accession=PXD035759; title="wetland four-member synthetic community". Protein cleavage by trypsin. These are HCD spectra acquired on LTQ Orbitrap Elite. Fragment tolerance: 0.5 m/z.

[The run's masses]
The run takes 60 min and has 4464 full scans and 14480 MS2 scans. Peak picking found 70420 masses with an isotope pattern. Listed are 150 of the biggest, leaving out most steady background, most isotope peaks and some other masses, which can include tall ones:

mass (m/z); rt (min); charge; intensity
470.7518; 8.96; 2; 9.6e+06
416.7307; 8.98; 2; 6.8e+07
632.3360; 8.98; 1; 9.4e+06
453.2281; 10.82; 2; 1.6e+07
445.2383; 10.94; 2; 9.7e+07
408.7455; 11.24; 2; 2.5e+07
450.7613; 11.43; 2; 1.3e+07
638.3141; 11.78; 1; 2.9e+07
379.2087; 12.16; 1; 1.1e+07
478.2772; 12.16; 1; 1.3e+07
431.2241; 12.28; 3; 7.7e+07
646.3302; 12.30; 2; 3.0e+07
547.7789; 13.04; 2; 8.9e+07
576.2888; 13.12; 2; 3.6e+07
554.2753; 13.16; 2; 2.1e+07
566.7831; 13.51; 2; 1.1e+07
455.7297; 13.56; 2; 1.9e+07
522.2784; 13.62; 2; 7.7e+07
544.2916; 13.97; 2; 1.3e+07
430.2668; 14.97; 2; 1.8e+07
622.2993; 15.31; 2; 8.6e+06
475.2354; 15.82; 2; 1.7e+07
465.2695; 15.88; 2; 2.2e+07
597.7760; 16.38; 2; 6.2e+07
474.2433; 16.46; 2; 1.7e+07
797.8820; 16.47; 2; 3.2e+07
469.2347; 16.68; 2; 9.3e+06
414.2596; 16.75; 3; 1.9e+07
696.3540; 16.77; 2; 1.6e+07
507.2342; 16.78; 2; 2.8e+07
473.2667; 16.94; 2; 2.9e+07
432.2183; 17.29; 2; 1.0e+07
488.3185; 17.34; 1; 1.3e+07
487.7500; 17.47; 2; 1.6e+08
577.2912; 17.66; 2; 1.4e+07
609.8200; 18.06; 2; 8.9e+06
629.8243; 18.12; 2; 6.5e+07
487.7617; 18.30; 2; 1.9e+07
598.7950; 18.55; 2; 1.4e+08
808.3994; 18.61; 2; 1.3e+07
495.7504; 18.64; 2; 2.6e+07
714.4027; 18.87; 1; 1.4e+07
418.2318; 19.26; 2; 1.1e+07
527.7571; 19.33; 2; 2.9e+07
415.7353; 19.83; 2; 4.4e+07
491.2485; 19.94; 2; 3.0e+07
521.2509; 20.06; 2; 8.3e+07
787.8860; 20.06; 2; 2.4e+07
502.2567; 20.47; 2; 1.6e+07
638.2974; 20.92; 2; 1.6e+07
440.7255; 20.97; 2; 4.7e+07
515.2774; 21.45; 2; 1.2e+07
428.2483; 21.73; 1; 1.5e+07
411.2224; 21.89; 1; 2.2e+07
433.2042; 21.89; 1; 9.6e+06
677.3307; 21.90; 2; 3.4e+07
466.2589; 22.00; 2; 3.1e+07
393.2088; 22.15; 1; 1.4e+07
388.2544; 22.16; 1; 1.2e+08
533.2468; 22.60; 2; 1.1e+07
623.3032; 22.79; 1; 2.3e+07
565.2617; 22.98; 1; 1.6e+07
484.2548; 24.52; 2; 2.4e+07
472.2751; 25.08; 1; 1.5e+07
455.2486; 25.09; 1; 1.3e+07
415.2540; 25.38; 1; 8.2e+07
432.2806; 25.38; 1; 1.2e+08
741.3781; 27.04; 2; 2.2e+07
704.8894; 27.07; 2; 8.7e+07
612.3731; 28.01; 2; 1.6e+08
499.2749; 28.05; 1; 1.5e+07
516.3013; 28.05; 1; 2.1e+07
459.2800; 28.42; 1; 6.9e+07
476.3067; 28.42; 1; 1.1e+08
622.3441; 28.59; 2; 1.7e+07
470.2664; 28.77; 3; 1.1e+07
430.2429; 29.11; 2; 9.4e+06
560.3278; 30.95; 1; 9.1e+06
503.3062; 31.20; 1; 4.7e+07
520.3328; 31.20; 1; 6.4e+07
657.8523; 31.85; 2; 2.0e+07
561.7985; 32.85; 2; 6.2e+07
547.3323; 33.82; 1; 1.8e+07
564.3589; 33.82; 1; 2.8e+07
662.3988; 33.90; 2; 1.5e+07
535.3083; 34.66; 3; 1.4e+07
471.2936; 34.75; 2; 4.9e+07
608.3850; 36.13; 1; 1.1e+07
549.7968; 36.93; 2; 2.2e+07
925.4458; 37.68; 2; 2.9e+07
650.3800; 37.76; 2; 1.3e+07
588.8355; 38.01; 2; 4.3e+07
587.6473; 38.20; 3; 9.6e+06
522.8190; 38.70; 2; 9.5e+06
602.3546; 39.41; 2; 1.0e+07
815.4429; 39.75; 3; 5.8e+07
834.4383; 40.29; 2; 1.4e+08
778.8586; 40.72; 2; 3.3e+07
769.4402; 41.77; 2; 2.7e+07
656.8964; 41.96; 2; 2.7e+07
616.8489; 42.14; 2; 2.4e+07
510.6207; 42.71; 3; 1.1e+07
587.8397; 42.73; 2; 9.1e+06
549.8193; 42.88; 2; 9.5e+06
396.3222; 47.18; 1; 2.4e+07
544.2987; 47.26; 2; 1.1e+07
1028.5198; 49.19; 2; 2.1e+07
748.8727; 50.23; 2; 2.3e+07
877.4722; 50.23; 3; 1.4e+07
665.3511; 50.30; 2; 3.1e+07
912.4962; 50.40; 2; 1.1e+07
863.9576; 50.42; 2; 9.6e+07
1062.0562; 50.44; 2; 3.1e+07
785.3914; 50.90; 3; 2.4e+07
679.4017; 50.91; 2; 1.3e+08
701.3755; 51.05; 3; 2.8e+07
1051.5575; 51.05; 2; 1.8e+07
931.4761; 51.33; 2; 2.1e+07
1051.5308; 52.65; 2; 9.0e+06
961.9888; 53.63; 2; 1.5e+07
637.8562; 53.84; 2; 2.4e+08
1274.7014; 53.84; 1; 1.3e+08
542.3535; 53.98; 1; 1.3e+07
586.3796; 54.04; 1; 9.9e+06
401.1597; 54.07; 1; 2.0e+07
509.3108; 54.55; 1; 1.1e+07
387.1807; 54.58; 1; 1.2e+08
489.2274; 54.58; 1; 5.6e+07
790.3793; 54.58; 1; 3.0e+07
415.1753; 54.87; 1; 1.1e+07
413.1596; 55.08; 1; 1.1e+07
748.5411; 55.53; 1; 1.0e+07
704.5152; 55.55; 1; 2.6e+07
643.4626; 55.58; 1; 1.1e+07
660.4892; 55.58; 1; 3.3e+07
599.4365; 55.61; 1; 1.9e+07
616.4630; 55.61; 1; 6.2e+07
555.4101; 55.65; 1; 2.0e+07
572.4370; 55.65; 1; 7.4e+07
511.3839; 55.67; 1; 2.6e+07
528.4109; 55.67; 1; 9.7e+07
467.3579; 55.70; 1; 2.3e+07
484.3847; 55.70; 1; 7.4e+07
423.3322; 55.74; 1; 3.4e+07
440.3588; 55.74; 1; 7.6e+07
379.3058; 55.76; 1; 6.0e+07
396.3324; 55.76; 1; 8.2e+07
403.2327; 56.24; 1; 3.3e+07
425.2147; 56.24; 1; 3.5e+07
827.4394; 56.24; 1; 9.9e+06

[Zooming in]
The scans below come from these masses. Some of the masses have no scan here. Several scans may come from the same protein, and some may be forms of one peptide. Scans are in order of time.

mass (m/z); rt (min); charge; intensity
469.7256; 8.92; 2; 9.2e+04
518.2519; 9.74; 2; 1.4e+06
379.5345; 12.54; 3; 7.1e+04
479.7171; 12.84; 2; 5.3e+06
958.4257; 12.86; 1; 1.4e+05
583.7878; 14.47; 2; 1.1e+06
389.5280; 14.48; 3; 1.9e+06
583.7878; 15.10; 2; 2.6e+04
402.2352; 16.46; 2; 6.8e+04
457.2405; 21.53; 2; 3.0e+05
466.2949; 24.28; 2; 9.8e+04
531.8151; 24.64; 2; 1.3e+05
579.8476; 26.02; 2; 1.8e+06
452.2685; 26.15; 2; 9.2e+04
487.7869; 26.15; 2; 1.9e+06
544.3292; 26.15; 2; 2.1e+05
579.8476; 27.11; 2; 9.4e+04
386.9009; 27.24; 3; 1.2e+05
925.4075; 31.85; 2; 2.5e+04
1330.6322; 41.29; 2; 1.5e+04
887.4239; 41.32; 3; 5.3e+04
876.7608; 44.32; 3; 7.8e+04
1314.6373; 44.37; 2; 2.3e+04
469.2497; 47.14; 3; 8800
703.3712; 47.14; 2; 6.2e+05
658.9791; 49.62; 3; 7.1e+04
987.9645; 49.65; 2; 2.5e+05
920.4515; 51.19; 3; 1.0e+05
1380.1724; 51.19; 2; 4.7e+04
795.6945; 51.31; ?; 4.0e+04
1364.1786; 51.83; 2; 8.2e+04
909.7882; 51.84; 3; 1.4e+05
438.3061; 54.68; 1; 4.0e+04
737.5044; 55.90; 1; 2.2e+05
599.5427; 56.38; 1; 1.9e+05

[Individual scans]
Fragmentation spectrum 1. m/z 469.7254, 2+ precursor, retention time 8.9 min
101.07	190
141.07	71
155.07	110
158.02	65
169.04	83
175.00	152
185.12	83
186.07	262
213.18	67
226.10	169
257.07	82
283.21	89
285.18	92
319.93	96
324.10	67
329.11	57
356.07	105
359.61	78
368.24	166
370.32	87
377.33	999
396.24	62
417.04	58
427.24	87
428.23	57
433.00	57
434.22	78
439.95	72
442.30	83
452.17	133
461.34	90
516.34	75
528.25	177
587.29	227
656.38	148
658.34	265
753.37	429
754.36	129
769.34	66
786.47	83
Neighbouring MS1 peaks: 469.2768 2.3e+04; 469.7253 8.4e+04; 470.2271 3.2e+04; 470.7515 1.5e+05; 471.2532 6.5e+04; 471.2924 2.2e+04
Assigned peaks:
- b2-NH3, 169.04
- y1, 175.00
- b2, 186.07
- b3, 283.21
- y6^2, 377.33
- y3, 427.24
- y7^2, 434.22
- y4, 528.25
- y5, 656.38
- y6, 753.37
- y6 13C, 754.36
Sequences that fit:
#1 ANPQTHDR, probability 0.99

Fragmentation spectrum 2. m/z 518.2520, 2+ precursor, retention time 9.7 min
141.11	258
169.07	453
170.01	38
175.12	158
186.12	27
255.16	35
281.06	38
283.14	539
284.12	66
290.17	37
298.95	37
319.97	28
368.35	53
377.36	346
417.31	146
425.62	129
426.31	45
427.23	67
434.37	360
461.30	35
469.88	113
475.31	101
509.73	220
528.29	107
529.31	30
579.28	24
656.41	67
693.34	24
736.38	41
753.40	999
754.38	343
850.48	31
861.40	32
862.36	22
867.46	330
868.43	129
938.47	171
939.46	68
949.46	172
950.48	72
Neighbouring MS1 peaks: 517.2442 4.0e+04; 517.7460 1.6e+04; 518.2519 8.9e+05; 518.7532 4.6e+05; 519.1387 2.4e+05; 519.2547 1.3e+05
Relative to scan 1, the neutral mass is about 97.05 Da heavier. Recurring here: scan 1's y1, y3, y4, y5, y6, y6^2 and y7^2. Moved by the same mass: that scan's b2 to 283.14 (b3 here).
Assigned peaks:
- a2, 141.11
- b2, 169.07
- y1, 175.12
- a3, 255.16
- b3, 283.14
- y2, 290.17
- y6-H2O^2, 368.35
- y6^2, 377.36
- y3, 427.23
- y7^2, 434.37
- y8^2, 469.88
- y4, 528.29
- y4 13C, 529.31
- y5, 656.41
- y6-NH3, 736.38
- y6, 753.40
- y6 13C, 754.38
- y7-NH3, 850.48
- b8, 861.40
- b8 13C, 862.36
- y7, 867.46
- y7 13C, 868.43
- y8, 938.47
- y8 13C, 939.46
Sequences that fit:
#1 PANPQTHDR, probability 0.99

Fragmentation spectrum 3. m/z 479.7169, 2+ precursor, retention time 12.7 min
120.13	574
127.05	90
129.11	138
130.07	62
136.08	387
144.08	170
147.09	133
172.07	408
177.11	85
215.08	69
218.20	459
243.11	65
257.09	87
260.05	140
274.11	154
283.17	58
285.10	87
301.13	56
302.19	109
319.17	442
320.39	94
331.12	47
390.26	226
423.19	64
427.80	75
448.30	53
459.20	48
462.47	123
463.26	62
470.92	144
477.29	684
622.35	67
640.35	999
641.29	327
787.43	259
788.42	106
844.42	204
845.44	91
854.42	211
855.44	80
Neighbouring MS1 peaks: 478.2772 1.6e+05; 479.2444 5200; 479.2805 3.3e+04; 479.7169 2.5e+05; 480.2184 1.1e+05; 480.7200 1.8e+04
Assigned peaks:
- F immonium, 120.13
- y1-H2O, 129.11
- Y immonium, 136.08
- a2, 144.08
- y1, 147.09
- b2, 172.07
- y2, 218.20
- b3-H2O, 301.13
- b3-NH3, 302.19
- b3, 319.17
- y4, 390.26
- y5-H2O, 459.20
- parent-H2O^2, 470.92
- y5, 477.29
- y6-H2O, 622.35
- y6, 640.35
- y6 13C, 641.29
- y7, 787.43
- y7 13C, 788.42
- y8, 844.42
- y8 13C, 845.44
Sequences that fit:
#1 NGFYSGDAK, probability 0.99

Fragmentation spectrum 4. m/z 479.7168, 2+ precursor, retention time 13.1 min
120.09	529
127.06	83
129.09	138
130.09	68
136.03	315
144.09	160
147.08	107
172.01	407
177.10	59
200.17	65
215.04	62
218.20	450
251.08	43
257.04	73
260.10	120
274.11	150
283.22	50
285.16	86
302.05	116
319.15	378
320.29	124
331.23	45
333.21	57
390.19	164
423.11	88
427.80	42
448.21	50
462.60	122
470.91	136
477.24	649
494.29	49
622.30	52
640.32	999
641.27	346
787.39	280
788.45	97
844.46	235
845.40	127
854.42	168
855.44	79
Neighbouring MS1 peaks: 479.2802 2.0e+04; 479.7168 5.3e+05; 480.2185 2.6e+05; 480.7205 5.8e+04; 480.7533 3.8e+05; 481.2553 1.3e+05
The same precursor as scan 3 and at about the same time. Recurring here: that scan's b3, y1, y2, y4, y5, y6, y7 and y8.
Assigned peaks:
- F immonium, 120.09
- y1-H2O, 129.09
- Y immonium, 136.03
- a2, 144.09
- y1, 147.08
- b2, 172.01
- y2-H2O, 200.17
- y2, 218.20
- b3-NH3, 302.05
- b3, 319.15
- y3, 333.21
- y4, 390.19
- parent-H2O^2, 470.91
- y5, 477.24
- y6-H2O, 622.30
- y6, 640.32
- y6 13C, 641.27
- y7, 787.39
- y7 13C, 788.45
- y8, 844.46
- y8 13C, 845.40
Sequences that fit:
#1 NGFYSGDAK, probability 0.99

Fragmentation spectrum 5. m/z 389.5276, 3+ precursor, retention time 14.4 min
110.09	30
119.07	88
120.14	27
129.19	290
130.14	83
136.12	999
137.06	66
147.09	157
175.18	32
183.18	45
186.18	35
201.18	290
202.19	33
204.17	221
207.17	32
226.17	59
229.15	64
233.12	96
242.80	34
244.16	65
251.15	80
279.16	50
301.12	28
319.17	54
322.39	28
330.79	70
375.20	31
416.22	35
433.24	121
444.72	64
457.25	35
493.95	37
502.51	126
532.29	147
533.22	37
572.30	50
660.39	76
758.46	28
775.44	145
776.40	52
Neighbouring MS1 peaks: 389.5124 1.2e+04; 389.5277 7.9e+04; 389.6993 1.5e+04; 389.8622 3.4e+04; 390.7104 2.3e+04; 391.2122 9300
Assigned peaks:
- y1-H2O, 129.19
- Y immonium, 136.12
- y1, 147.09
- y2-H2O, 186.18
- y2, 204.17
- a2, 251.15
- b2, 279.16
- y3-H2O, 301.12
- y3, 319.17
- y6^2, 330.79
- y4, 433.24
- y8^2, 444.72
- y9^2, 502.51
- y5, 532.29
- y5 13C, 533.22
- y6, 660.39
- y7, 775.44
- y7 13C, 776.40
Sequences that fit:
#1 YDLDKVNDGK, probability 0.99

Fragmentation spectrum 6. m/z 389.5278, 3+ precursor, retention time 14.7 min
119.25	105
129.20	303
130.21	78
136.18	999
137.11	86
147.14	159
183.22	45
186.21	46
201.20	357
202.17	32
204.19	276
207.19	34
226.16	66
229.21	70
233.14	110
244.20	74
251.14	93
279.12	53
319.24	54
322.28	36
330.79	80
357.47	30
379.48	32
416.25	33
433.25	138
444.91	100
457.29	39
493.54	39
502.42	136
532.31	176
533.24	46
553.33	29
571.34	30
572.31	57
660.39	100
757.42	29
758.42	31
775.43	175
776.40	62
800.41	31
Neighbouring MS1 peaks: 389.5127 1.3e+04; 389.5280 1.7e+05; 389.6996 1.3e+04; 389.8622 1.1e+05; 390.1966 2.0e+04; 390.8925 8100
Same precursor as scan 5 and at about the same time. The peaks in common include that scan's y3, y4, y5, y6, y6^2, y7, y8^2 and y9^2.
Assigned peaks:
- y1-H2O, 129.20
- Y immonium, 136.18
- y1, 147.14
- y2-H2O, 186.21
- y2, 204.19
- a2, 251.14
- b2, 279.12
- y3, 319.24
- y6^2, 330.79
- y4, 433.25
- y8^2, 444.91
- y9^2, 502.42
- y5, 532.31
- y5 13C, 533.24
- y6, 660.39
- y7-H2O, 757.42
- y7-NH3, 758.42
- y7, 775.43
- y7 13C, 776.40
Sequences that fit:
#1 YDLDKVNDGK, probability 0.99

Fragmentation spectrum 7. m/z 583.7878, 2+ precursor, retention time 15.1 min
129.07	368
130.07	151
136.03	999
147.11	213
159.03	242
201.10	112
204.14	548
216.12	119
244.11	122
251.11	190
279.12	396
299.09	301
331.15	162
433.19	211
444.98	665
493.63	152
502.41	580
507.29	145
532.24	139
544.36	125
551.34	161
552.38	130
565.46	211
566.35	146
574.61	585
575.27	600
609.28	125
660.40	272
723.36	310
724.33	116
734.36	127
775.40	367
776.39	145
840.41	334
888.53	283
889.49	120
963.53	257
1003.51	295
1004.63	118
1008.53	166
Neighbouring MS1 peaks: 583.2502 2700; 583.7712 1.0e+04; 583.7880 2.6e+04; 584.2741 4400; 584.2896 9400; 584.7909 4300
Same neutral mass as scan 5, at another charge. Recurring here: scan 5's y2, y4, y5, y6, y6^2, y7, y8^2 and y9^2.
Assigned peaks:
- y1-H2O, 129.07
- y1, 147.11
- y2, 204.14
- a2, 251.11
- b2, 279.12
- y6^2, 331.15
- y4, 433.19
- y8^2, 444.98
- y9^2, 502.41
- b4, 507.29
- y5, 532.24
- parent-H2O^2, 575.27
- y6, 660.40
- b6, 734.36
- y7, 775.40
- y7 13C, 776.39
- y8, 888.53
- y8 13C, 889.49
- b8, 963.53
- y9, 1003.51
- y9 13C, 1004.63
Sequences that fit:
#1 YDLDKVNDGK, probability 0.99

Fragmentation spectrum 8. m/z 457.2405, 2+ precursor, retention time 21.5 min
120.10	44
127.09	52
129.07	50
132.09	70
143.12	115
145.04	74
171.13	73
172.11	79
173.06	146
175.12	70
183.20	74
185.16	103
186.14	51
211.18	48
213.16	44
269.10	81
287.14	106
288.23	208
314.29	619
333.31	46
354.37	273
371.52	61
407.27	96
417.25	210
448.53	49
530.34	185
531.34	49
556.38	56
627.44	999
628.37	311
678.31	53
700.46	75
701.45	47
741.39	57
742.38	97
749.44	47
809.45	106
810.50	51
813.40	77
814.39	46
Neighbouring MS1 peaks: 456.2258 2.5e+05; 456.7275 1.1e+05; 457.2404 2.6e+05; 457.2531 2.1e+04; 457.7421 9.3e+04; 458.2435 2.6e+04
Assigned peaks:
- a2, 145.04
- b2, 173.06
- y1, 175.12
- b3-H2O, 269.10
- b3, 287.14
- y2, 288.23
- y5^2, 314.29
- y3, 417.25
- y4, 530.34
- y4 13C, 531.34
- y5, 627.44
- y5 13C, 628.37
- y6, 741.39
Sequences that fit:
#1 DGNPIQ(+0.98)LR, probability 0.99

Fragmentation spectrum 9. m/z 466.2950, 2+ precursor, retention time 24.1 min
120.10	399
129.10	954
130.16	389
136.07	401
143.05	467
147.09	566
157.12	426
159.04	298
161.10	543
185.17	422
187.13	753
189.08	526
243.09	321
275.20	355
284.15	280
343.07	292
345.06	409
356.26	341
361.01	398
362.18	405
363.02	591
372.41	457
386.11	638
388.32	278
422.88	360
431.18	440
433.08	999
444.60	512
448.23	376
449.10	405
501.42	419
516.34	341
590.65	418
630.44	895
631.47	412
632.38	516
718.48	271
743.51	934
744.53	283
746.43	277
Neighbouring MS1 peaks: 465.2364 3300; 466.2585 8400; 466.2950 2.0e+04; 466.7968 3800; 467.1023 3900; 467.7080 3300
Assigned peaks:
- y1-H2O, 129.10
- y1, 147.09
- a2, 161.10
- b2, 189.08
- y2, 275.20
- b3-H2O, 284.15
- y6^2, 372.41
- y3, 388.32
- y7^2, 422.88
- b4, 431.18
- y4, 501.42
- y5, 630.44
- y5 13C, 631.47
- y6, 743.51
- y6 13C, 744.53
Sequences that fit:
#1 STIELLKK, probability 0.99

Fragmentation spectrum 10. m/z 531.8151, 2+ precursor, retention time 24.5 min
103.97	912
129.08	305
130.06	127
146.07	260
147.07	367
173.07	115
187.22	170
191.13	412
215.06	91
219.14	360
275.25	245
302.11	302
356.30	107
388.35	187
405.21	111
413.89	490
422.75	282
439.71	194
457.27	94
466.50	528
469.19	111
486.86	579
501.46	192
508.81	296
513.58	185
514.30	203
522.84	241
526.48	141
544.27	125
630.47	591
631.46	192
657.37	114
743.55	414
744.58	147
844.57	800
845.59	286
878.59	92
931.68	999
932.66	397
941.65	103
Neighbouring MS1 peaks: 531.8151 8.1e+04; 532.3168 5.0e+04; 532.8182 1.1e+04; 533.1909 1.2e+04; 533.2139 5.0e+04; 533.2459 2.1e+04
Relative to scan 9, this peptide measures about 131.04 Da heavier. Shared peaks include that scan's y1, y2, y3, y4, y5, y6 and y7^2.
Assigned peaks:
- y1-H2O, 129.08
- y1, 147.07
- a2, 191.13
- b2, 219.14
- y2, 275.25
- b3-H2O, 302.11
- y3, 388.35
- y7^2, 422.75
- y8^2, 466.50
- y4, 501.46
- parent-H2O^2, 522.84
- b5-H2O, 544.27
- y5, 630.47
- y5 13C, 631.46
- b6-H2O, 657.37
- y6, 743.55
- y6 13C, 744.58
- y7, 844.57
- y7 13C, 845.59
- y8, 931.68
- y8 13C, 932.66
Sequences that fit:
#1 MSTIELLKK, probability 0.99

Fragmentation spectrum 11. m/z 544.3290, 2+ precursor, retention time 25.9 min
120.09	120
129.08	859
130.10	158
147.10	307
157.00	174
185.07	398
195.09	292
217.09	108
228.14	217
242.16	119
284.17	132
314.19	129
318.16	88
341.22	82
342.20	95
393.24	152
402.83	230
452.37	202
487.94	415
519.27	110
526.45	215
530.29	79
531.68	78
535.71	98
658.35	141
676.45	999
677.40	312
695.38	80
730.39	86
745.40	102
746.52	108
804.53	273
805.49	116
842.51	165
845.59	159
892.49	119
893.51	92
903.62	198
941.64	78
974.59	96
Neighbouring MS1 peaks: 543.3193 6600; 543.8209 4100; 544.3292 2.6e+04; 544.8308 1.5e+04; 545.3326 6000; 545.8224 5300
Assigned peaks:
- F immonium, 120.09
- y1-H2O, 129.08
- y1, 147.10
- b2, 185.07
- y2-H2O, 228.14
- b3, 284.17
- y3, 393.24
- y7^2, 402.83
- y8^2, 452.37
- y9^2, 487.94
- y6-H2O, 658.35
- y6, 676.45
- y6 13C, 677.40
- b7, 695.38
- y7, 804.53
- y7 13C, 805.49
- b8, 842.51
- y8, 903.62
- b9, 941.64
- y9, 974.59
Sequences that fit:
#1 IAVKPADFVK, probability 0.99

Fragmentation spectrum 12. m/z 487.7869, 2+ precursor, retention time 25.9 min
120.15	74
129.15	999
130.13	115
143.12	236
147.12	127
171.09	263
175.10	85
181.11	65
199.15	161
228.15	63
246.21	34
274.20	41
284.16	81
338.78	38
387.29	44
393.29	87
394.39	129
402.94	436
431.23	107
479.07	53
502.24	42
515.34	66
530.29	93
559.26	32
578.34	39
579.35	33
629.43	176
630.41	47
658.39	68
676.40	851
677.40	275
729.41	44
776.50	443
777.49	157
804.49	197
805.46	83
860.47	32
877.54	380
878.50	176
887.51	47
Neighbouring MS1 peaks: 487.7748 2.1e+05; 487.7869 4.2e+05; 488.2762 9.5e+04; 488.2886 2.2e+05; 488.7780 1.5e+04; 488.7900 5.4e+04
Compared with scan 11, the neutral mass is about 113.08 Da lighter. The two peak together, so the shorter may have broken off the longer in the ion source. The peaks in common include that scan's y1, y3, y6, y7 and y7^2. Moved by the same mass: scan 11's b3 to 171.09 (b2 here), b8 to 729.41 (b7 here).
Assigned peaks:
- F immonium, 120.15
- y1-H2O, 129.15
- a2, 143.12
- y1, 147.12
- b2, 171.09
- y2-H2O, 228.15
- y2, 246.21
- y6^2, 338.78
- y3, 393.29
- y7^2, 402.94
- y6-H2O, 658.39
- y6, 676.40
- y6 13C, 677.40
- b7, 729.41
- y7, 804.49
- y7 13C, 805.46
Sequences that fit:
#1 AVKPADFVK, probability 0.99

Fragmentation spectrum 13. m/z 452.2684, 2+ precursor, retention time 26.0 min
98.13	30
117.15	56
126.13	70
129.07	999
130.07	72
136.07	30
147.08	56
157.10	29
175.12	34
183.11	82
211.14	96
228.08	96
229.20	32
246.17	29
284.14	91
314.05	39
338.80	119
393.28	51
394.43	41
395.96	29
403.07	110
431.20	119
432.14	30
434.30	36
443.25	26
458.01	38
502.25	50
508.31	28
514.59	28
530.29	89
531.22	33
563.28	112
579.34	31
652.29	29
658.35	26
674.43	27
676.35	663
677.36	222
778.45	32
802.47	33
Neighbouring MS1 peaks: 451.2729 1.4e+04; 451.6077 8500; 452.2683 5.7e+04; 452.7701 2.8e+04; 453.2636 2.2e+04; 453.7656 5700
Relative to scan 12, this peptide measures about 71.04 Da lighter. The two peak together, so the shorter may have broken off the longer in the ion source. Recurring here: scan 12's y1, y2, y3, y6, y6^2 and y7^2.
Assigned peaks:
- y1-H2O, 129.07
- y1, 147.08
- b2-NH3, 211.14
- b2, 228.08
- y2, 246.17
- y6^2, 338.80
- y3, 393.28
- y7^2, 403.07
- parent-H2O^2, 443.25
- y4, 508.31
- y5, 579.34
- y6, 676.35
- y6 13C, 677.36
Sequences that fit:
#1 VKPADFVK, probability 0.99

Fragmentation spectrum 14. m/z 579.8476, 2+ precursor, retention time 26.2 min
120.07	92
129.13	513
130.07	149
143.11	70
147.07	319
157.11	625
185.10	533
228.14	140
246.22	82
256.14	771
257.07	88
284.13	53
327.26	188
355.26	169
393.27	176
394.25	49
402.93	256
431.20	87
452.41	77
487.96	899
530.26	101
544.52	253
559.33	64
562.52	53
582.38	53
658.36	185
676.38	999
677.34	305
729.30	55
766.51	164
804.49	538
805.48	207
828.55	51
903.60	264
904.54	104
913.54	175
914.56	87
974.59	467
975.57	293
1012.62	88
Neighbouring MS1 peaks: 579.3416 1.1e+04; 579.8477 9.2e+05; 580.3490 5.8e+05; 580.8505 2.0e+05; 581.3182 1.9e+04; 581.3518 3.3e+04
Against scan 11, the neutral mass is about 71.04 Da heavier. Shared peaks include scan 11's y3, y6, y7, y7^2, y8, y8^2, y9 and y9^2. Moved by the same mass: that scan's b2 to 256.14 (b3 here), b3 to 355.26 (b4 here), b7 to 766.51 (b8 here), b8 to 913.54 (b9 here), b9 to 1012.62 (b10 here).
Assigned peaks:
- F immonium, 120.07
- y1-H2O, 129.13
- y1, 147.07
- a2, 157.11
- b2, 185.10
- a3 or y2-H2O, 228.14
- y2, 246.22
- b3, 256.14
- a4, 327.26
- b4, 355.26
- y3, 393.27
- y3 13C, 394.25
- y7^2, 402.93
- y8^2, 452.41
- y9^2, 487.96
- y10^2, 544.52
- b6-H2O, 562.52
- y6-H2O, 658.36
- y6, 676.38
- y6 13C, 677.34
- b8, 766.51
- y7, 804.49
- y7 13C, 805.48
- y8, 903.60
- y8 13C, 904.54
- b9, 913.54
- b9 13C, 914.56
- y9, 974.59
- y9 13C, 975.57
- b10, 1012.62
Sequences that fit:
#1 AIAVKPADFVK, probability 0.99

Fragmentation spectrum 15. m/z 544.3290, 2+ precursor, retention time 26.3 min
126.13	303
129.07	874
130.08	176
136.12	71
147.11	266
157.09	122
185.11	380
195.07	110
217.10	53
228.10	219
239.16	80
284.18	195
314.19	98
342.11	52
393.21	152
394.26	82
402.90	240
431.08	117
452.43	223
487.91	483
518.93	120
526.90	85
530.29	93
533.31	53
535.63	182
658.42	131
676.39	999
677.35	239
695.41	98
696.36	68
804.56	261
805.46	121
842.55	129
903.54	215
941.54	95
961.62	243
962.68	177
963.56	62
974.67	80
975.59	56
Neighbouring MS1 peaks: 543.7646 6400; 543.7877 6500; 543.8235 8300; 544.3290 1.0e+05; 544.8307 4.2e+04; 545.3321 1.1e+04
Same precursor as scan 11 and at about the same time. Shared peaks include scan 11's y3, y6, y7, y7^2, y8, y8^2, y9 and y9^2.
Assigned peaks:
- y1-H2O, 129.07
- y1, 147.11
- a2, 157.09
- b2, 185.11
- y2-H2O, 228.10
- b3, 284.18
- y3, 393.21
- y7^2, 402.90
- y8^2, 452.43
- y9^2, 487.91
- parent-H2O^2, 535.63
- y6-H2O, 658.42
- y6, 676.39
- y6 13C, 677.35
- b7, 695.41
- y7, 804.56
- y7 13C, 805.46
- b8, 842.55
- y8, 903.54
- b9, 941.54
- y9, 974.67
- y9 13C, 975.59
Sequences that fit:
#1 IAVKPADFVK, probability 0.99

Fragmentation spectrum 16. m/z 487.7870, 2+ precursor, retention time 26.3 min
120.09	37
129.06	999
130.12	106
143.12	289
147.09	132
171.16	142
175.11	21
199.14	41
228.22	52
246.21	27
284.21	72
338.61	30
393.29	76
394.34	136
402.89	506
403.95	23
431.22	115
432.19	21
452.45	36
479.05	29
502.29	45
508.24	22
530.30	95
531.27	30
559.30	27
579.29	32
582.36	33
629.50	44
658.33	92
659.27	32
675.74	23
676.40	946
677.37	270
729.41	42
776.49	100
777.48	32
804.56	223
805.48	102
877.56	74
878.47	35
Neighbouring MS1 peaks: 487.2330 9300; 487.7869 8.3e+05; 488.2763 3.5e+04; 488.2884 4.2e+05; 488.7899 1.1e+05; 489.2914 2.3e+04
The same precursor as scan 12 and at about the same time. The peaks in common include scan 12's b2, b7, y1, y2, y3, y6, y7 and y7^2.
Assigned peaks:
- F immonium, 120.09
- y1-H2O, 129.06
- a2, 143.12
- y1, 147.09
- b2, 171.16
- y2-H2O, 228.22
- y2, 246.21
- y3, 393.29
- y7^2, 402.89
- y8^2, 452.45
- y4, 508.24
- y5, 579.29
- b6, 582.36
- y6-H2O, 658.33
- y6-H2O 13C, 659.27
- y6, 676.40
- y6 13C, 677.37
- b7, 729.41
- y7, 804.56
- y7 13C, 805.48
Sequences that fit:
#1 AVKPADFVK, probability 0.99

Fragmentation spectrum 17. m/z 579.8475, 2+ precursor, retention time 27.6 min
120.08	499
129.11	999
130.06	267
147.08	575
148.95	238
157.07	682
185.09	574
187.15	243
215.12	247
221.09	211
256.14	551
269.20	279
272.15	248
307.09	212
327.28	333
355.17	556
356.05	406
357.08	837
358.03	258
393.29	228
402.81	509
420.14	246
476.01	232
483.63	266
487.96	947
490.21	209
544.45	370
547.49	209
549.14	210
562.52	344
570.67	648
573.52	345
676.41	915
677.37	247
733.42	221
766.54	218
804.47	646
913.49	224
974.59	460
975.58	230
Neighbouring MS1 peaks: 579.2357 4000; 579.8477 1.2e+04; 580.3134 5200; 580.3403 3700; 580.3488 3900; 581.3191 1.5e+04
Same precursor as scan 14. Recurring here: that scan's y1, y3, y6, y7, y7^2, y9, y9^2 and y10^2.
Assigned peaks:
- F immonium, 120.08
- y1-H2O, 129.11
- y1, 147.08
- a2, 157.07
- b2, 185.09
- b3, 256.14
- a4, 327.28
- b4, 355.17
- y3, 393.29
- y7^2, 402.81
- y9^2, 487.96
- y4-H2O, 490.21
- y10^2, 544.45
- parent-H2O^2, 570.67
- y6, 676.41
- y6 13C, 677.37
- b8, 766.54
- y7, 804.47
- b9, 913.49
- y9, 974.59
- y9 13C, 975.58
Sequences that fit:
#1 AIAVKPADFVK, probability 0.99

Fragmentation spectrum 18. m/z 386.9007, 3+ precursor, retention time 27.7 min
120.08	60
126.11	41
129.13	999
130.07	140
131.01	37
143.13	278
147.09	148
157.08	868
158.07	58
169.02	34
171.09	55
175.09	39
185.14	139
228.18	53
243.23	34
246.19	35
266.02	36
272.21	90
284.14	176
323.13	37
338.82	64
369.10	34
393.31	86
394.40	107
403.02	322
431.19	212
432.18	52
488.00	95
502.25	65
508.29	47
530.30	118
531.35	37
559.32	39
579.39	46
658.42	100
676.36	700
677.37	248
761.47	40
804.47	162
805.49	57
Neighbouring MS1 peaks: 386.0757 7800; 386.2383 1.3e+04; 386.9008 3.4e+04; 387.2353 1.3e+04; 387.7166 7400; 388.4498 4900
The same neutral mass as scan 17, at another charge and at about the same time. The peaks in common include scan 17's b2, y1, y3, y6, y7, y7^2 and y9^2.
Assigned peaks:
- F immonium, 120.08
- y1-H2O, 129.13
- y1, 147.09
- a2, 157.08
- b2, 185.14
- y2, 246.19
- y6^2, 338.82
- y3, 393.31
- y7^2, 403.02
- y9^2, 488.00
- y4, 508.29
- y5, 579.39
- y6, 676.36
- y6 13C, 677.37
- y7, 804.47
- y7 13C, 805.49
Sequences that fit:
#1 AIAVKPADFVK, probability 0.99

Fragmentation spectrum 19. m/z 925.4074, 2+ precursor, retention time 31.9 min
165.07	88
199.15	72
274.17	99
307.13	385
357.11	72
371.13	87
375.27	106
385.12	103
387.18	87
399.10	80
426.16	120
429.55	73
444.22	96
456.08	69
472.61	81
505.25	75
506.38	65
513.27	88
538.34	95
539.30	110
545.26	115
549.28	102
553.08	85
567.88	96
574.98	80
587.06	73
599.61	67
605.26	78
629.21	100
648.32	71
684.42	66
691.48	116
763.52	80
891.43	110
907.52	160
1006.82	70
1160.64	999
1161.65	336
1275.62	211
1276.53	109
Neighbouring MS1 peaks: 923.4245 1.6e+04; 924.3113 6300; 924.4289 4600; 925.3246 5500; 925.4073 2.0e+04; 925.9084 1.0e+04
Assigned peaks:
- b3, 274.17
- b4-H2O, 357.11
- b4, 375.27
- b5-H2O, 444.22
- y4, 549.28
- y5, 648.32
- y7, 891.43
- y10, 1160.64
- y10 13C, 1161.65
- y11, 1275.62
- y11 13C, 1276.53
Sequences that fit:
#1 SDATSLDPGDDQVW(+31.99)SPK, probability 0.85

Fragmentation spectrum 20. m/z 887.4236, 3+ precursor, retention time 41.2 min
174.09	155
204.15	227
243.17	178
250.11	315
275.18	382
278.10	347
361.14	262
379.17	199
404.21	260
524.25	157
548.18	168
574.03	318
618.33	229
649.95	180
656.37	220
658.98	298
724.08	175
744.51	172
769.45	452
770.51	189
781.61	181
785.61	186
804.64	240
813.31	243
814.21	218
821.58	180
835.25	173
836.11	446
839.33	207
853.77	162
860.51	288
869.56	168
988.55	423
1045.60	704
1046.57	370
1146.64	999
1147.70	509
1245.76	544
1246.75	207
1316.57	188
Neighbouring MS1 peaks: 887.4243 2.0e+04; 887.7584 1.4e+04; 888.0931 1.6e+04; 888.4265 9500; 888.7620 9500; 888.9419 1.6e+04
Assigned peaks:
- y2, 204.15
- a2, 250.11
- y3, 275.18
- b2, 278.10
- b3-H2O, 361.14
- b3, 379.17
- y4, 404.21
- b4-H2O, 524.25
- y12^2, 574.03
- y6, 618.33
- b5, 656.37
- b10^2, 658.98
- b6, 769.45
- b6 13C, 770.51
- b7-NH3, 839.33
- y8, 860.51
- y10, 988.55
- y11, 1045.60
- y11 13C, 1046.57
- y12, 1146.64
- y12 13C, 1147.70
- y13, 1245.76
- y13 13C, 1246.75
- b10, 1316.57
Sequences that fit:
#1 NYTYNLSNQW(+31.99)VVTGGANQTIEAGK, probability 0.85

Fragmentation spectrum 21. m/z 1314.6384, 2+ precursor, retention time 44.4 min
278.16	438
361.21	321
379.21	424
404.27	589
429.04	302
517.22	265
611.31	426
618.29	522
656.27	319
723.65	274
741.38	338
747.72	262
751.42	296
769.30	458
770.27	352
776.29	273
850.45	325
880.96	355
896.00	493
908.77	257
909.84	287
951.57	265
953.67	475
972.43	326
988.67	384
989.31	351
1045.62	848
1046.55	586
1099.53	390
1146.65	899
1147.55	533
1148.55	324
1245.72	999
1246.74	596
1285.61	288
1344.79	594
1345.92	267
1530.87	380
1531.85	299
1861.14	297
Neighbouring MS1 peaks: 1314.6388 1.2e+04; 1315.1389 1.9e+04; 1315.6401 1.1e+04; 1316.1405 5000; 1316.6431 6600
Relative to scan 20, the neutral mass is about 31.99 Da lighter. Shared peaks include scan 20's b5, b6, y4, y6, y10, y11, y12 and y13.
Assigned peaks:
- b2, 278.16
- b3-H2O, 361.21
- b3, 379.21
- y4, 404.27
- y5, 517.22
- y6, 618.29
- b5, 656.27
- a6, 741.38
- b6-H2O, 751.42
- b6, 769.30
- y10, 988.67
- y11, 1045.62
- y11 13C, 1046.55
- y12, 1146.65
- y12 13C, 1147.55
- y13, 1245.72
- y13 13C, 1246.74
- y14, 1344.79
- y14 13C, 1345.92
- y15, 1530.87
- y15 13C, 1531.85
Sequences that fit:
#1 NYTYNLSNQWVVTGGANQTIEAGK, probability 0.99

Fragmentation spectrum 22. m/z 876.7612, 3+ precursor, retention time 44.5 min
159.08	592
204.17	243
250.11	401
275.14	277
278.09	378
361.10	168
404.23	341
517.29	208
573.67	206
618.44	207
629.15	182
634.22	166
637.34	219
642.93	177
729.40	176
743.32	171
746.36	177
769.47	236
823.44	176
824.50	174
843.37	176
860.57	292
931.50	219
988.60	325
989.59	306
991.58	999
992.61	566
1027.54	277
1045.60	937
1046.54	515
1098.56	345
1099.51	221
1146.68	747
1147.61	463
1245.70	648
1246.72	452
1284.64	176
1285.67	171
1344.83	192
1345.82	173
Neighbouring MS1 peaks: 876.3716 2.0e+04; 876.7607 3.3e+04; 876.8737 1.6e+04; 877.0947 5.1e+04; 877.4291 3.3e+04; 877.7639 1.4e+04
Same neutral mass as scan 21, at another charge and at about the same time. Recurring here: scan 21's y4, y5, y6, y10, y11, y12, y13 and y14.
Assigned peaks:
- W immonium, 159.08
- y2, 204.17
- a2, 250.11
- y3, 275.14
- b2, 278.09
- y4, 404.23
- y5, 517.29
- y12^2, 573.67
- y6, 618.44
- b10^2, 642.93
- y7-NH3, 729.40
- y7, 746.36
- b6, 769.47
- y8, 860.57
- y9, 931.50
- y10, 988.60
- y11-H2O, 1027.54
- y11, 1045.60
- y11 13C, 1046.54
- b9, 1098.56
- b9 13C, 1099.51
- y12, 1146.68
- y12 13C, 1147.61
- y13, 1245.70
- y13 13C, 1246.72
- b10, 1284.64
- b10 13C, 1285.67
- y14, 1344.83
- y14 13C, 1345.82
Sequences that fit:
#1 NYTYNLSNQWVVTGGANQTIEAGK, probability 0.99

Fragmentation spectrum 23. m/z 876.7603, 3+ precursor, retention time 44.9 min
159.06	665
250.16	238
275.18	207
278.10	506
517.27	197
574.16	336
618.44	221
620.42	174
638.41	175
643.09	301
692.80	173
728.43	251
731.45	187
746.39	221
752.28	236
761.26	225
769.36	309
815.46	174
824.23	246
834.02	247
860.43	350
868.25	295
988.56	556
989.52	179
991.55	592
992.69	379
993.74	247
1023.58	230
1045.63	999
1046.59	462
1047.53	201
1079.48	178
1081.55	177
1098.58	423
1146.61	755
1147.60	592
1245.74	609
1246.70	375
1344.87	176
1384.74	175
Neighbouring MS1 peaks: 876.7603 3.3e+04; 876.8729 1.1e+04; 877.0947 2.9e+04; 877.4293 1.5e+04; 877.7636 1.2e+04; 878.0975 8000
The same precursor as scan 22 and at about the same time. The peaks in common include that scan's y7, y8, y10, y11, y12, y12^2, y13 and y14.
Assigned peaks:
- W immonium, 159.06
- a2, 250.16
- y3, 275.18
- b2, 278.10
- y5, 517.27
- y12^2, 574.16
- y6, 618.44
- b5-H2O, 638.41
- b10^2, 643.09
- y7-H2O, 728.43
- y7, 746.39
- b6-NH3, 752.28
- b6, 769.36
- y8, 860.43
- y10, 988.56
- y10 13C, 989.52
- y11, 1045.63
- y11 13C, 1046.59
- b9-NH3, 1081.55
- b9, 1098.58
- y12, 1146.61
- y12 13C, 1147.60
- y13, 1245.74
- y13 13C, 1246.70
- y14, 1344.87
Sequences that fit:
#1 NYTYNLSNQWVVTGGANQTIEAGK, probability 0.99

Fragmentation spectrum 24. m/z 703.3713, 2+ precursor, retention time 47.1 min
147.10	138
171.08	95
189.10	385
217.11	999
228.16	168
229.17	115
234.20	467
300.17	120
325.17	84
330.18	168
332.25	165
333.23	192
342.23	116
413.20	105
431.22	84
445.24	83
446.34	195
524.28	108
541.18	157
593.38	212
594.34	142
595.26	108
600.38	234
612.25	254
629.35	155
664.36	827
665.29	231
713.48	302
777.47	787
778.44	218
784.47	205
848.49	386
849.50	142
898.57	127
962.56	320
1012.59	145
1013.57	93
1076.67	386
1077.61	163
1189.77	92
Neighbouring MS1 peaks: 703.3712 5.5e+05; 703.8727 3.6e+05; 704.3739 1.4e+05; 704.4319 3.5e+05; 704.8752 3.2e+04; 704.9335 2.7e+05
Assigned peaks:
- y1, 147.10
- a2, 189.10
- b2, 217.11
- y2, 234.20
- b3, 330.18
- y3, 333.23
- y4, 446.34
- b5-NH3, 541.18
- y5, 593.38
- b6-NH3, 612.25
- b6, 629.35
- y6, 664.36
- y6 13C, 665.29
- y7, 777.47
- y7 13C, 778.44
- y8, 848.49
- y8 13C, 849.50
- y9, 962.56
- y10, 1076.67
- y10 13C, 1077.61
- y11, 1189.77
Sequences that fit:
#1 SELNNAIAM(+15.99)LVSK, probability 0.99

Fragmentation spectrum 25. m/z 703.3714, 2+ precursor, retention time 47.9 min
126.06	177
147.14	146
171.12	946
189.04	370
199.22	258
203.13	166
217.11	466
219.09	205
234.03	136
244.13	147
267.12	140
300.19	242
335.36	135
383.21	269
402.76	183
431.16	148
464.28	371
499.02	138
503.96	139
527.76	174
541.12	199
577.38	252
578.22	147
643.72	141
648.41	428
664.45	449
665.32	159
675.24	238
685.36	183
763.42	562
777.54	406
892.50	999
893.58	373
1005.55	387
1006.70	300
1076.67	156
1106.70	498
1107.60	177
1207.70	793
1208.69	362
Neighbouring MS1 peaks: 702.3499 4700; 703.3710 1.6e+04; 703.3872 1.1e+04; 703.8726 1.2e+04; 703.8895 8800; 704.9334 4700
Same precursor as scan 24. Shared peaks include that scan's b2, y1, y2, y6, y7 and y10.
Assigned peaks:
- y1, 147.14
- a2, 189.04
- b2-H2O, 199.22
- b2, 217.11
- y2, 234.03
- b5-NH3, 541.12
- y6, 664.45
- y6 13C, 665.32
- y7, 777.54
- y10, 1076.67
Sequences that fit:
#1 SELNNAIAM(+15.99)LVSK, probability 0.99

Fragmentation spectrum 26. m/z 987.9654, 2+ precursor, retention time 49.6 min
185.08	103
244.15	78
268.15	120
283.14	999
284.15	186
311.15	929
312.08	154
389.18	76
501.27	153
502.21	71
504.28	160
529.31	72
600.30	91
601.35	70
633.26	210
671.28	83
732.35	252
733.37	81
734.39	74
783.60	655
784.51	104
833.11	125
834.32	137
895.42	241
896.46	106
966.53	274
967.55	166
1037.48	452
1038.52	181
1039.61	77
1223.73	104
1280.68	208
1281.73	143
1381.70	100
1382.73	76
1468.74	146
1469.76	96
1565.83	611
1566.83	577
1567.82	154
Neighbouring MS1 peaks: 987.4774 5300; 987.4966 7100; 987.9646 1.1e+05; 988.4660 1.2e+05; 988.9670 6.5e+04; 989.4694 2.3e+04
Assigned peaks:
- y2-NH3, 244.15
- a2, 283.14
- b2, 311.15
- y3, 389.18
- y4, 504.28
- y5, 633.26
- y6, 732.35
- y6 13C, 733.37
- y14^2, 783.60
- y15^2, 833.11
- y7, 895.42
- y7 13C, 896.46
- y8, 966.53
- y8 13C, 967.55
- y9, 1037.48
- y9 13C, 1038.52
- y10, 1223.73
- y11, 1280.68
- y11 13C, 1281.73
- y12, 1381.70
- y12 13C, 1382.73
- y13, 1468.74
- y13 13C, 1469.76
- y14, 1565.83
- y14 13C, 1566.83
Sequences that fit:
#1 FYVPSTGWAAYVEDQNK, probability 0.99

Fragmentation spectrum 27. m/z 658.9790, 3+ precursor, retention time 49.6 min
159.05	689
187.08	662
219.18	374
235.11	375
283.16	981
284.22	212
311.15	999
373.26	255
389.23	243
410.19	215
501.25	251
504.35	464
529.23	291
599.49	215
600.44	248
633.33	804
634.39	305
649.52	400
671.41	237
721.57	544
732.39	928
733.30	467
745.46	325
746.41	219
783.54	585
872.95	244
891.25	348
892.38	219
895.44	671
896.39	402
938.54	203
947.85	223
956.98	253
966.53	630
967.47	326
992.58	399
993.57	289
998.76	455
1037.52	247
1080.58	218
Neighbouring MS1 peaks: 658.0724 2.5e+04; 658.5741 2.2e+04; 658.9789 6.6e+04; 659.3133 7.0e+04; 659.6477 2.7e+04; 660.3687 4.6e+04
Same neutral mass as scan 26, in a different charge state and at about the same time. The peaks in common include that scan's y3, y4, y5, y6, y7, y8, y9 and y14^2.
Assigned peaks:
- W immonium, 159.05
- a2, 283.16
- b2, 311.15
- y3, 389.23
- b3, 410.19
- y4, 504.35
- y5, 633.33
- y5 13C, 634.39
- y6, 732.39
- y6 13C, 733.30
- y14^2, 783.54
- y7, 895.44
- y7 13C, 896.39
- b8, 938.54
- y8, 966.53
- y8 13C, 967.47
- y9, 1037.52
- b10, 1080.58
Sequences that fit:
#1 FYVPSTGWAAYVEDQNK, probability 0.99

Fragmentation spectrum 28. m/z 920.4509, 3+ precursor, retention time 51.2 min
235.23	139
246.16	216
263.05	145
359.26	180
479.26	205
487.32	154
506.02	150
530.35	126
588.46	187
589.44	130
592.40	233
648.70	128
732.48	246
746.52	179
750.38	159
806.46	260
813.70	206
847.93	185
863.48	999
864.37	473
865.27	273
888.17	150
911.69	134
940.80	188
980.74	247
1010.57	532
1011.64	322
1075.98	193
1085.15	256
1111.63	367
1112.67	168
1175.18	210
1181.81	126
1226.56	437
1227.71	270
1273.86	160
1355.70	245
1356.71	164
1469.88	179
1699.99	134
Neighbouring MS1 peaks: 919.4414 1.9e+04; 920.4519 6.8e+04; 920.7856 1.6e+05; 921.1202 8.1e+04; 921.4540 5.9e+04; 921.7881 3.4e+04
Assigned peaks:
- a2, 235.23
- y2, 246.16
- b2, 263.05
- y3, 359.26
- b4, 479.26
- y4, 487.32
- y8^2, 506.02
- y5, 588.46
- b5, 592.40
- b7-H2O, 732.48
- b7, 750.38
- y6, 806.46
- y7 or b8, 863.48
- y8, 1010.57
- y8 13C, 1011.64
- y9, 1111.63
- y9 13C, 1112.67
- y10, 1226.56
- y10 13C, 1227.71
- y11, 1355.70
- y11 13C, 1356.71
Sequences that fit:
#1 VYDTITGIQNGELEDTFGW(+31.99)TQIVK, probability 0.90

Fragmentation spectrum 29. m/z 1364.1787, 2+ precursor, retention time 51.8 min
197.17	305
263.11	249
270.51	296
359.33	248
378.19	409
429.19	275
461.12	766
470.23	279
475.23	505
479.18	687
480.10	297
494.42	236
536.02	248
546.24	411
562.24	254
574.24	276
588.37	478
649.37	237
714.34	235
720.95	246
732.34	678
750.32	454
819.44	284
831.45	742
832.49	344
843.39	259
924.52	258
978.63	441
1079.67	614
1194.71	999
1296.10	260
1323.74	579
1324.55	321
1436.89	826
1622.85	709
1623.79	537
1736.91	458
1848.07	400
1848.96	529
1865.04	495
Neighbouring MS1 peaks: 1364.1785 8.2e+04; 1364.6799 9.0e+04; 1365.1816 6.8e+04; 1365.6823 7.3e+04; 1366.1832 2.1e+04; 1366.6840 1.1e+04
Compared with scan 28, this peptide measures about 31.99 Da lighter. Recurring here: scan 28's b2, b4, b7, y3 and y5. Moved by the same mass: that scan's y8 to 978.63, y9 to 1079.67, y10 to 1194.71, y11 to 1323.74.
Assigned peaks:
- b2, 263.11
- y3, 359.33
- b3, 378.19
- y4-NH3, 470.23
- b4, 479.18
- b4 13C, 480.10
- b5-H2O, 574.24
- y5, 588.37
- b7-H2O, 732.34
- b7, 750.32
- y7, 831.45
- y7 13C, 832.49
- y8, 978.63
- y9, 1079.67
- y10, 1194.71
- y11, 1323.74
- y11 13C, 1324.55
- y12, 1436.89
- y14, 1622.85
- y14 13C, 1623.79
- y15, 1736.91
- y16, 1865.04
Sequences that fit:
#1 VYDTITGIQNGELEDTFGWTQIVK, probability 0.99

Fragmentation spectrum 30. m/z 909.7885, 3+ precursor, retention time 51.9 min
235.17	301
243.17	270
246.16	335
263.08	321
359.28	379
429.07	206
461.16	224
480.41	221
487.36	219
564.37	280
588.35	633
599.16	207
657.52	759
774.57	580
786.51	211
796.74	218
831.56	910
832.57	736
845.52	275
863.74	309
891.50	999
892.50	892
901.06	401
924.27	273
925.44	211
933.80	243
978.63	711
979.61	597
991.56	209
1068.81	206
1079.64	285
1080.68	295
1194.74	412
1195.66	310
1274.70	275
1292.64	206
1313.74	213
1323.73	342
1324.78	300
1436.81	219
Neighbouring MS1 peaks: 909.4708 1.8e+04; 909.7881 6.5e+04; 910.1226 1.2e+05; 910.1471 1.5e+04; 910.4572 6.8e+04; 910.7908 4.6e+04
Same neutral mass as scan 29, at another charge and at about the same time. Recurring here: that scan's y3, y5, y7, y8, y9, y10, y11 and y12.
Assigned peaks:
- a2, 235.17
- y2, 246.16
- b2, 263.08
- y3, 359.28
- b4-H2O, 461.16
- y4, 487.36
- a5, 564.37
- y5, 588.35
- y6, 774.57
- y7, 831.56
- b8-H2O, 845.52
- b8, 863.74
- y16-H2O^2, 924.27
- y8, 978.63
- b9, 991.56
- y19^2, 1068.81
- y9, 1079.64
- y10, 1194.74
- y10 13C, 1195.66
- b12-NH3, 1274.70
- y11, 1323.73
- y11 13C, 1324.78
- y12, 1436.81
Sequences that fit:
#1 VYDTITGIQNGELEDTFGWTQIVK, probability 0.99

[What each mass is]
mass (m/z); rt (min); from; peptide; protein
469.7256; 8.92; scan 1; ANPQTHDR; Major tropism determinant N-terminal domain-containing protein (B8HZV4)
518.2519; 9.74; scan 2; PANPQTHDR; Major tropism determinant N-terminal domain-containing protein (B8HZV4)
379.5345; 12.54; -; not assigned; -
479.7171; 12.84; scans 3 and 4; NGFYSGDAK; cellulase (B8I5Z4)
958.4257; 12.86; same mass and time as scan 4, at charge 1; NGFYSGDAK; cellulase (B8I5Z4)
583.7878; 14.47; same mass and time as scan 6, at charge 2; YDLDKVNDGK; cellulase (B8I5Z4)
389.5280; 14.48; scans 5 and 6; YDLDKVNDGK; cellulase (B8I5Z4)
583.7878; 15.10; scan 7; YDLDKVNDGK; cellulase (B8I5Z4)
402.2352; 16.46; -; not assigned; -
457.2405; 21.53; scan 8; DGNPIQ(+0.98)LR; cellulase (B8I5Z4)
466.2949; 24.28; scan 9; STIELLKK; Branched-chain-amino-acid aminotransferase (B8I382)
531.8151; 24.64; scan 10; MSTIELLKK; Branched-chain-amino-acid aminotransferase (B8I382)
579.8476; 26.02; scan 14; AIAVKPADFVK; cellulase (B8I5Z4)
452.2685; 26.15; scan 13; VKPADFVK; cellulase (B8I5Z4)
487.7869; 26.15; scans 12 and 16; AVKPADFVK; cellulase (B8I5Z4)
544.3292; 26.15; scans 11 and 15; IAVKPADFVK; cellulase (B8I5Z4)
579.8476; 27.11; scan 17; AIAVKPADFVK; cellulase (B8I5Z4)
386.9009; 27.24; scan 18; AIAVKPADFVK; cellulase (B8I5Z4)
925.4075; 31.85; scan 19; SDATSLDPGDDQVW(+31.99)SPK; cellulase (B8I5Z4)
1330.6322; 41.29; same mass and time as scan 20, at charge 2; NYTYNLSNQW(+31.99)VVTGGANQTIEAGK; Major tropism determinant N-terminal domain-containing protein (B8HZV4)
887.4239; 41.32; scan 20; NYTYNLSNQW(+31.99)VVTGGANQTIEAGK; Major tropism determinant N-terminal domain-containing protein (B8HZV4)
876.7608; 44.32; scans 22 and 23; NYTYNLSNQWVVTGGANQTIEAGK; Major tropism determinant N-terminal domain-containing protein (B8HZV4)
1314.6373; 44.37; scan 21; NYTYNLSNQWVVTGGANQTIEAGK; Major tropism determinant N-terminal domain-containing protein (B8HZV4)
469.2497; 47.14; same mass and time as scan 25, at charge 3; SELNNAIAM(+15.99)LVSK; cellulase (B8I5Z4)
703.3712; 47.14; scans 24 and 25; SELNNAIAM(+15.99)LVSK; cellulase (B8I5Z4)
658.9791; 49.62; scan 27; FYVPSTGWAAYVEDQNK; Major tropism determinant N-terminal domain-containing protein (B8HZV4)
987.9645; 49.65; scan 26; FYVPSTGWAAYVEDQNK; Major tropism determinant N-terminal domain-containing protein (B8HZV4)
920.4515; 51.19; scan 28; VYDTITGIQNGELEDTFGW(+31.99)TQIVK; Branched-chain-amino-acid aminotransferase (B8I382)
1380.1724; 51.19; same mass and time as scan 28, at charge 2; VYDTITGIQNGELEDTFGW(+31.99)TQIVK; Branched-chain-amino-acid aminotransferase (B8I382)
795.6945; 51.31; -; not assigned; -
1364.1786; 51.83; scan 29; VYDTITGIQNGELEDTFGWTQIVK; Branched-chain-amino-acid aminotransferase (B8I382)
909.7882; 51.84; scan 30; VYDTITGIQNGELEDTFGWTQIVK; Branched-chain-amino-acid aminotransferase (B8I382)
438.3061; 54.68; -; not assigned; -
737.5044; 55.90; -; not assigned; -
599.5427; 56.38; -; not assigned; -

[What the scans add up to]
- Scans 1, 2, 20, 21, 22, 23, 26 and 27: 4 peptides of Major tropism determinant N-terminal domain-containing protein (Ccel_1095, B8HZV4). These scans cover residues 193-201 and 229-269 of its 341 residues.
- Scans 3, 4, 5, 6, 7, 8, 11, 12, 13, 14, 15, 16, 17, 18, 19, 24 and 25: 9 peptides of cellulase (Ccel_0428, B8I5Z4). These scans cover residues 66-73, 341-357, 493-503, 709-718, 757-769 and 896-904 of its 930 residues.
- Scans 9, 10, 28, 29 and 30: 3 peptides of Branched-chain-amino-acid aminotransferase (Ccel_1877, B8I382). These scans cover residues 262-270 and 333-356 of its 356 residues.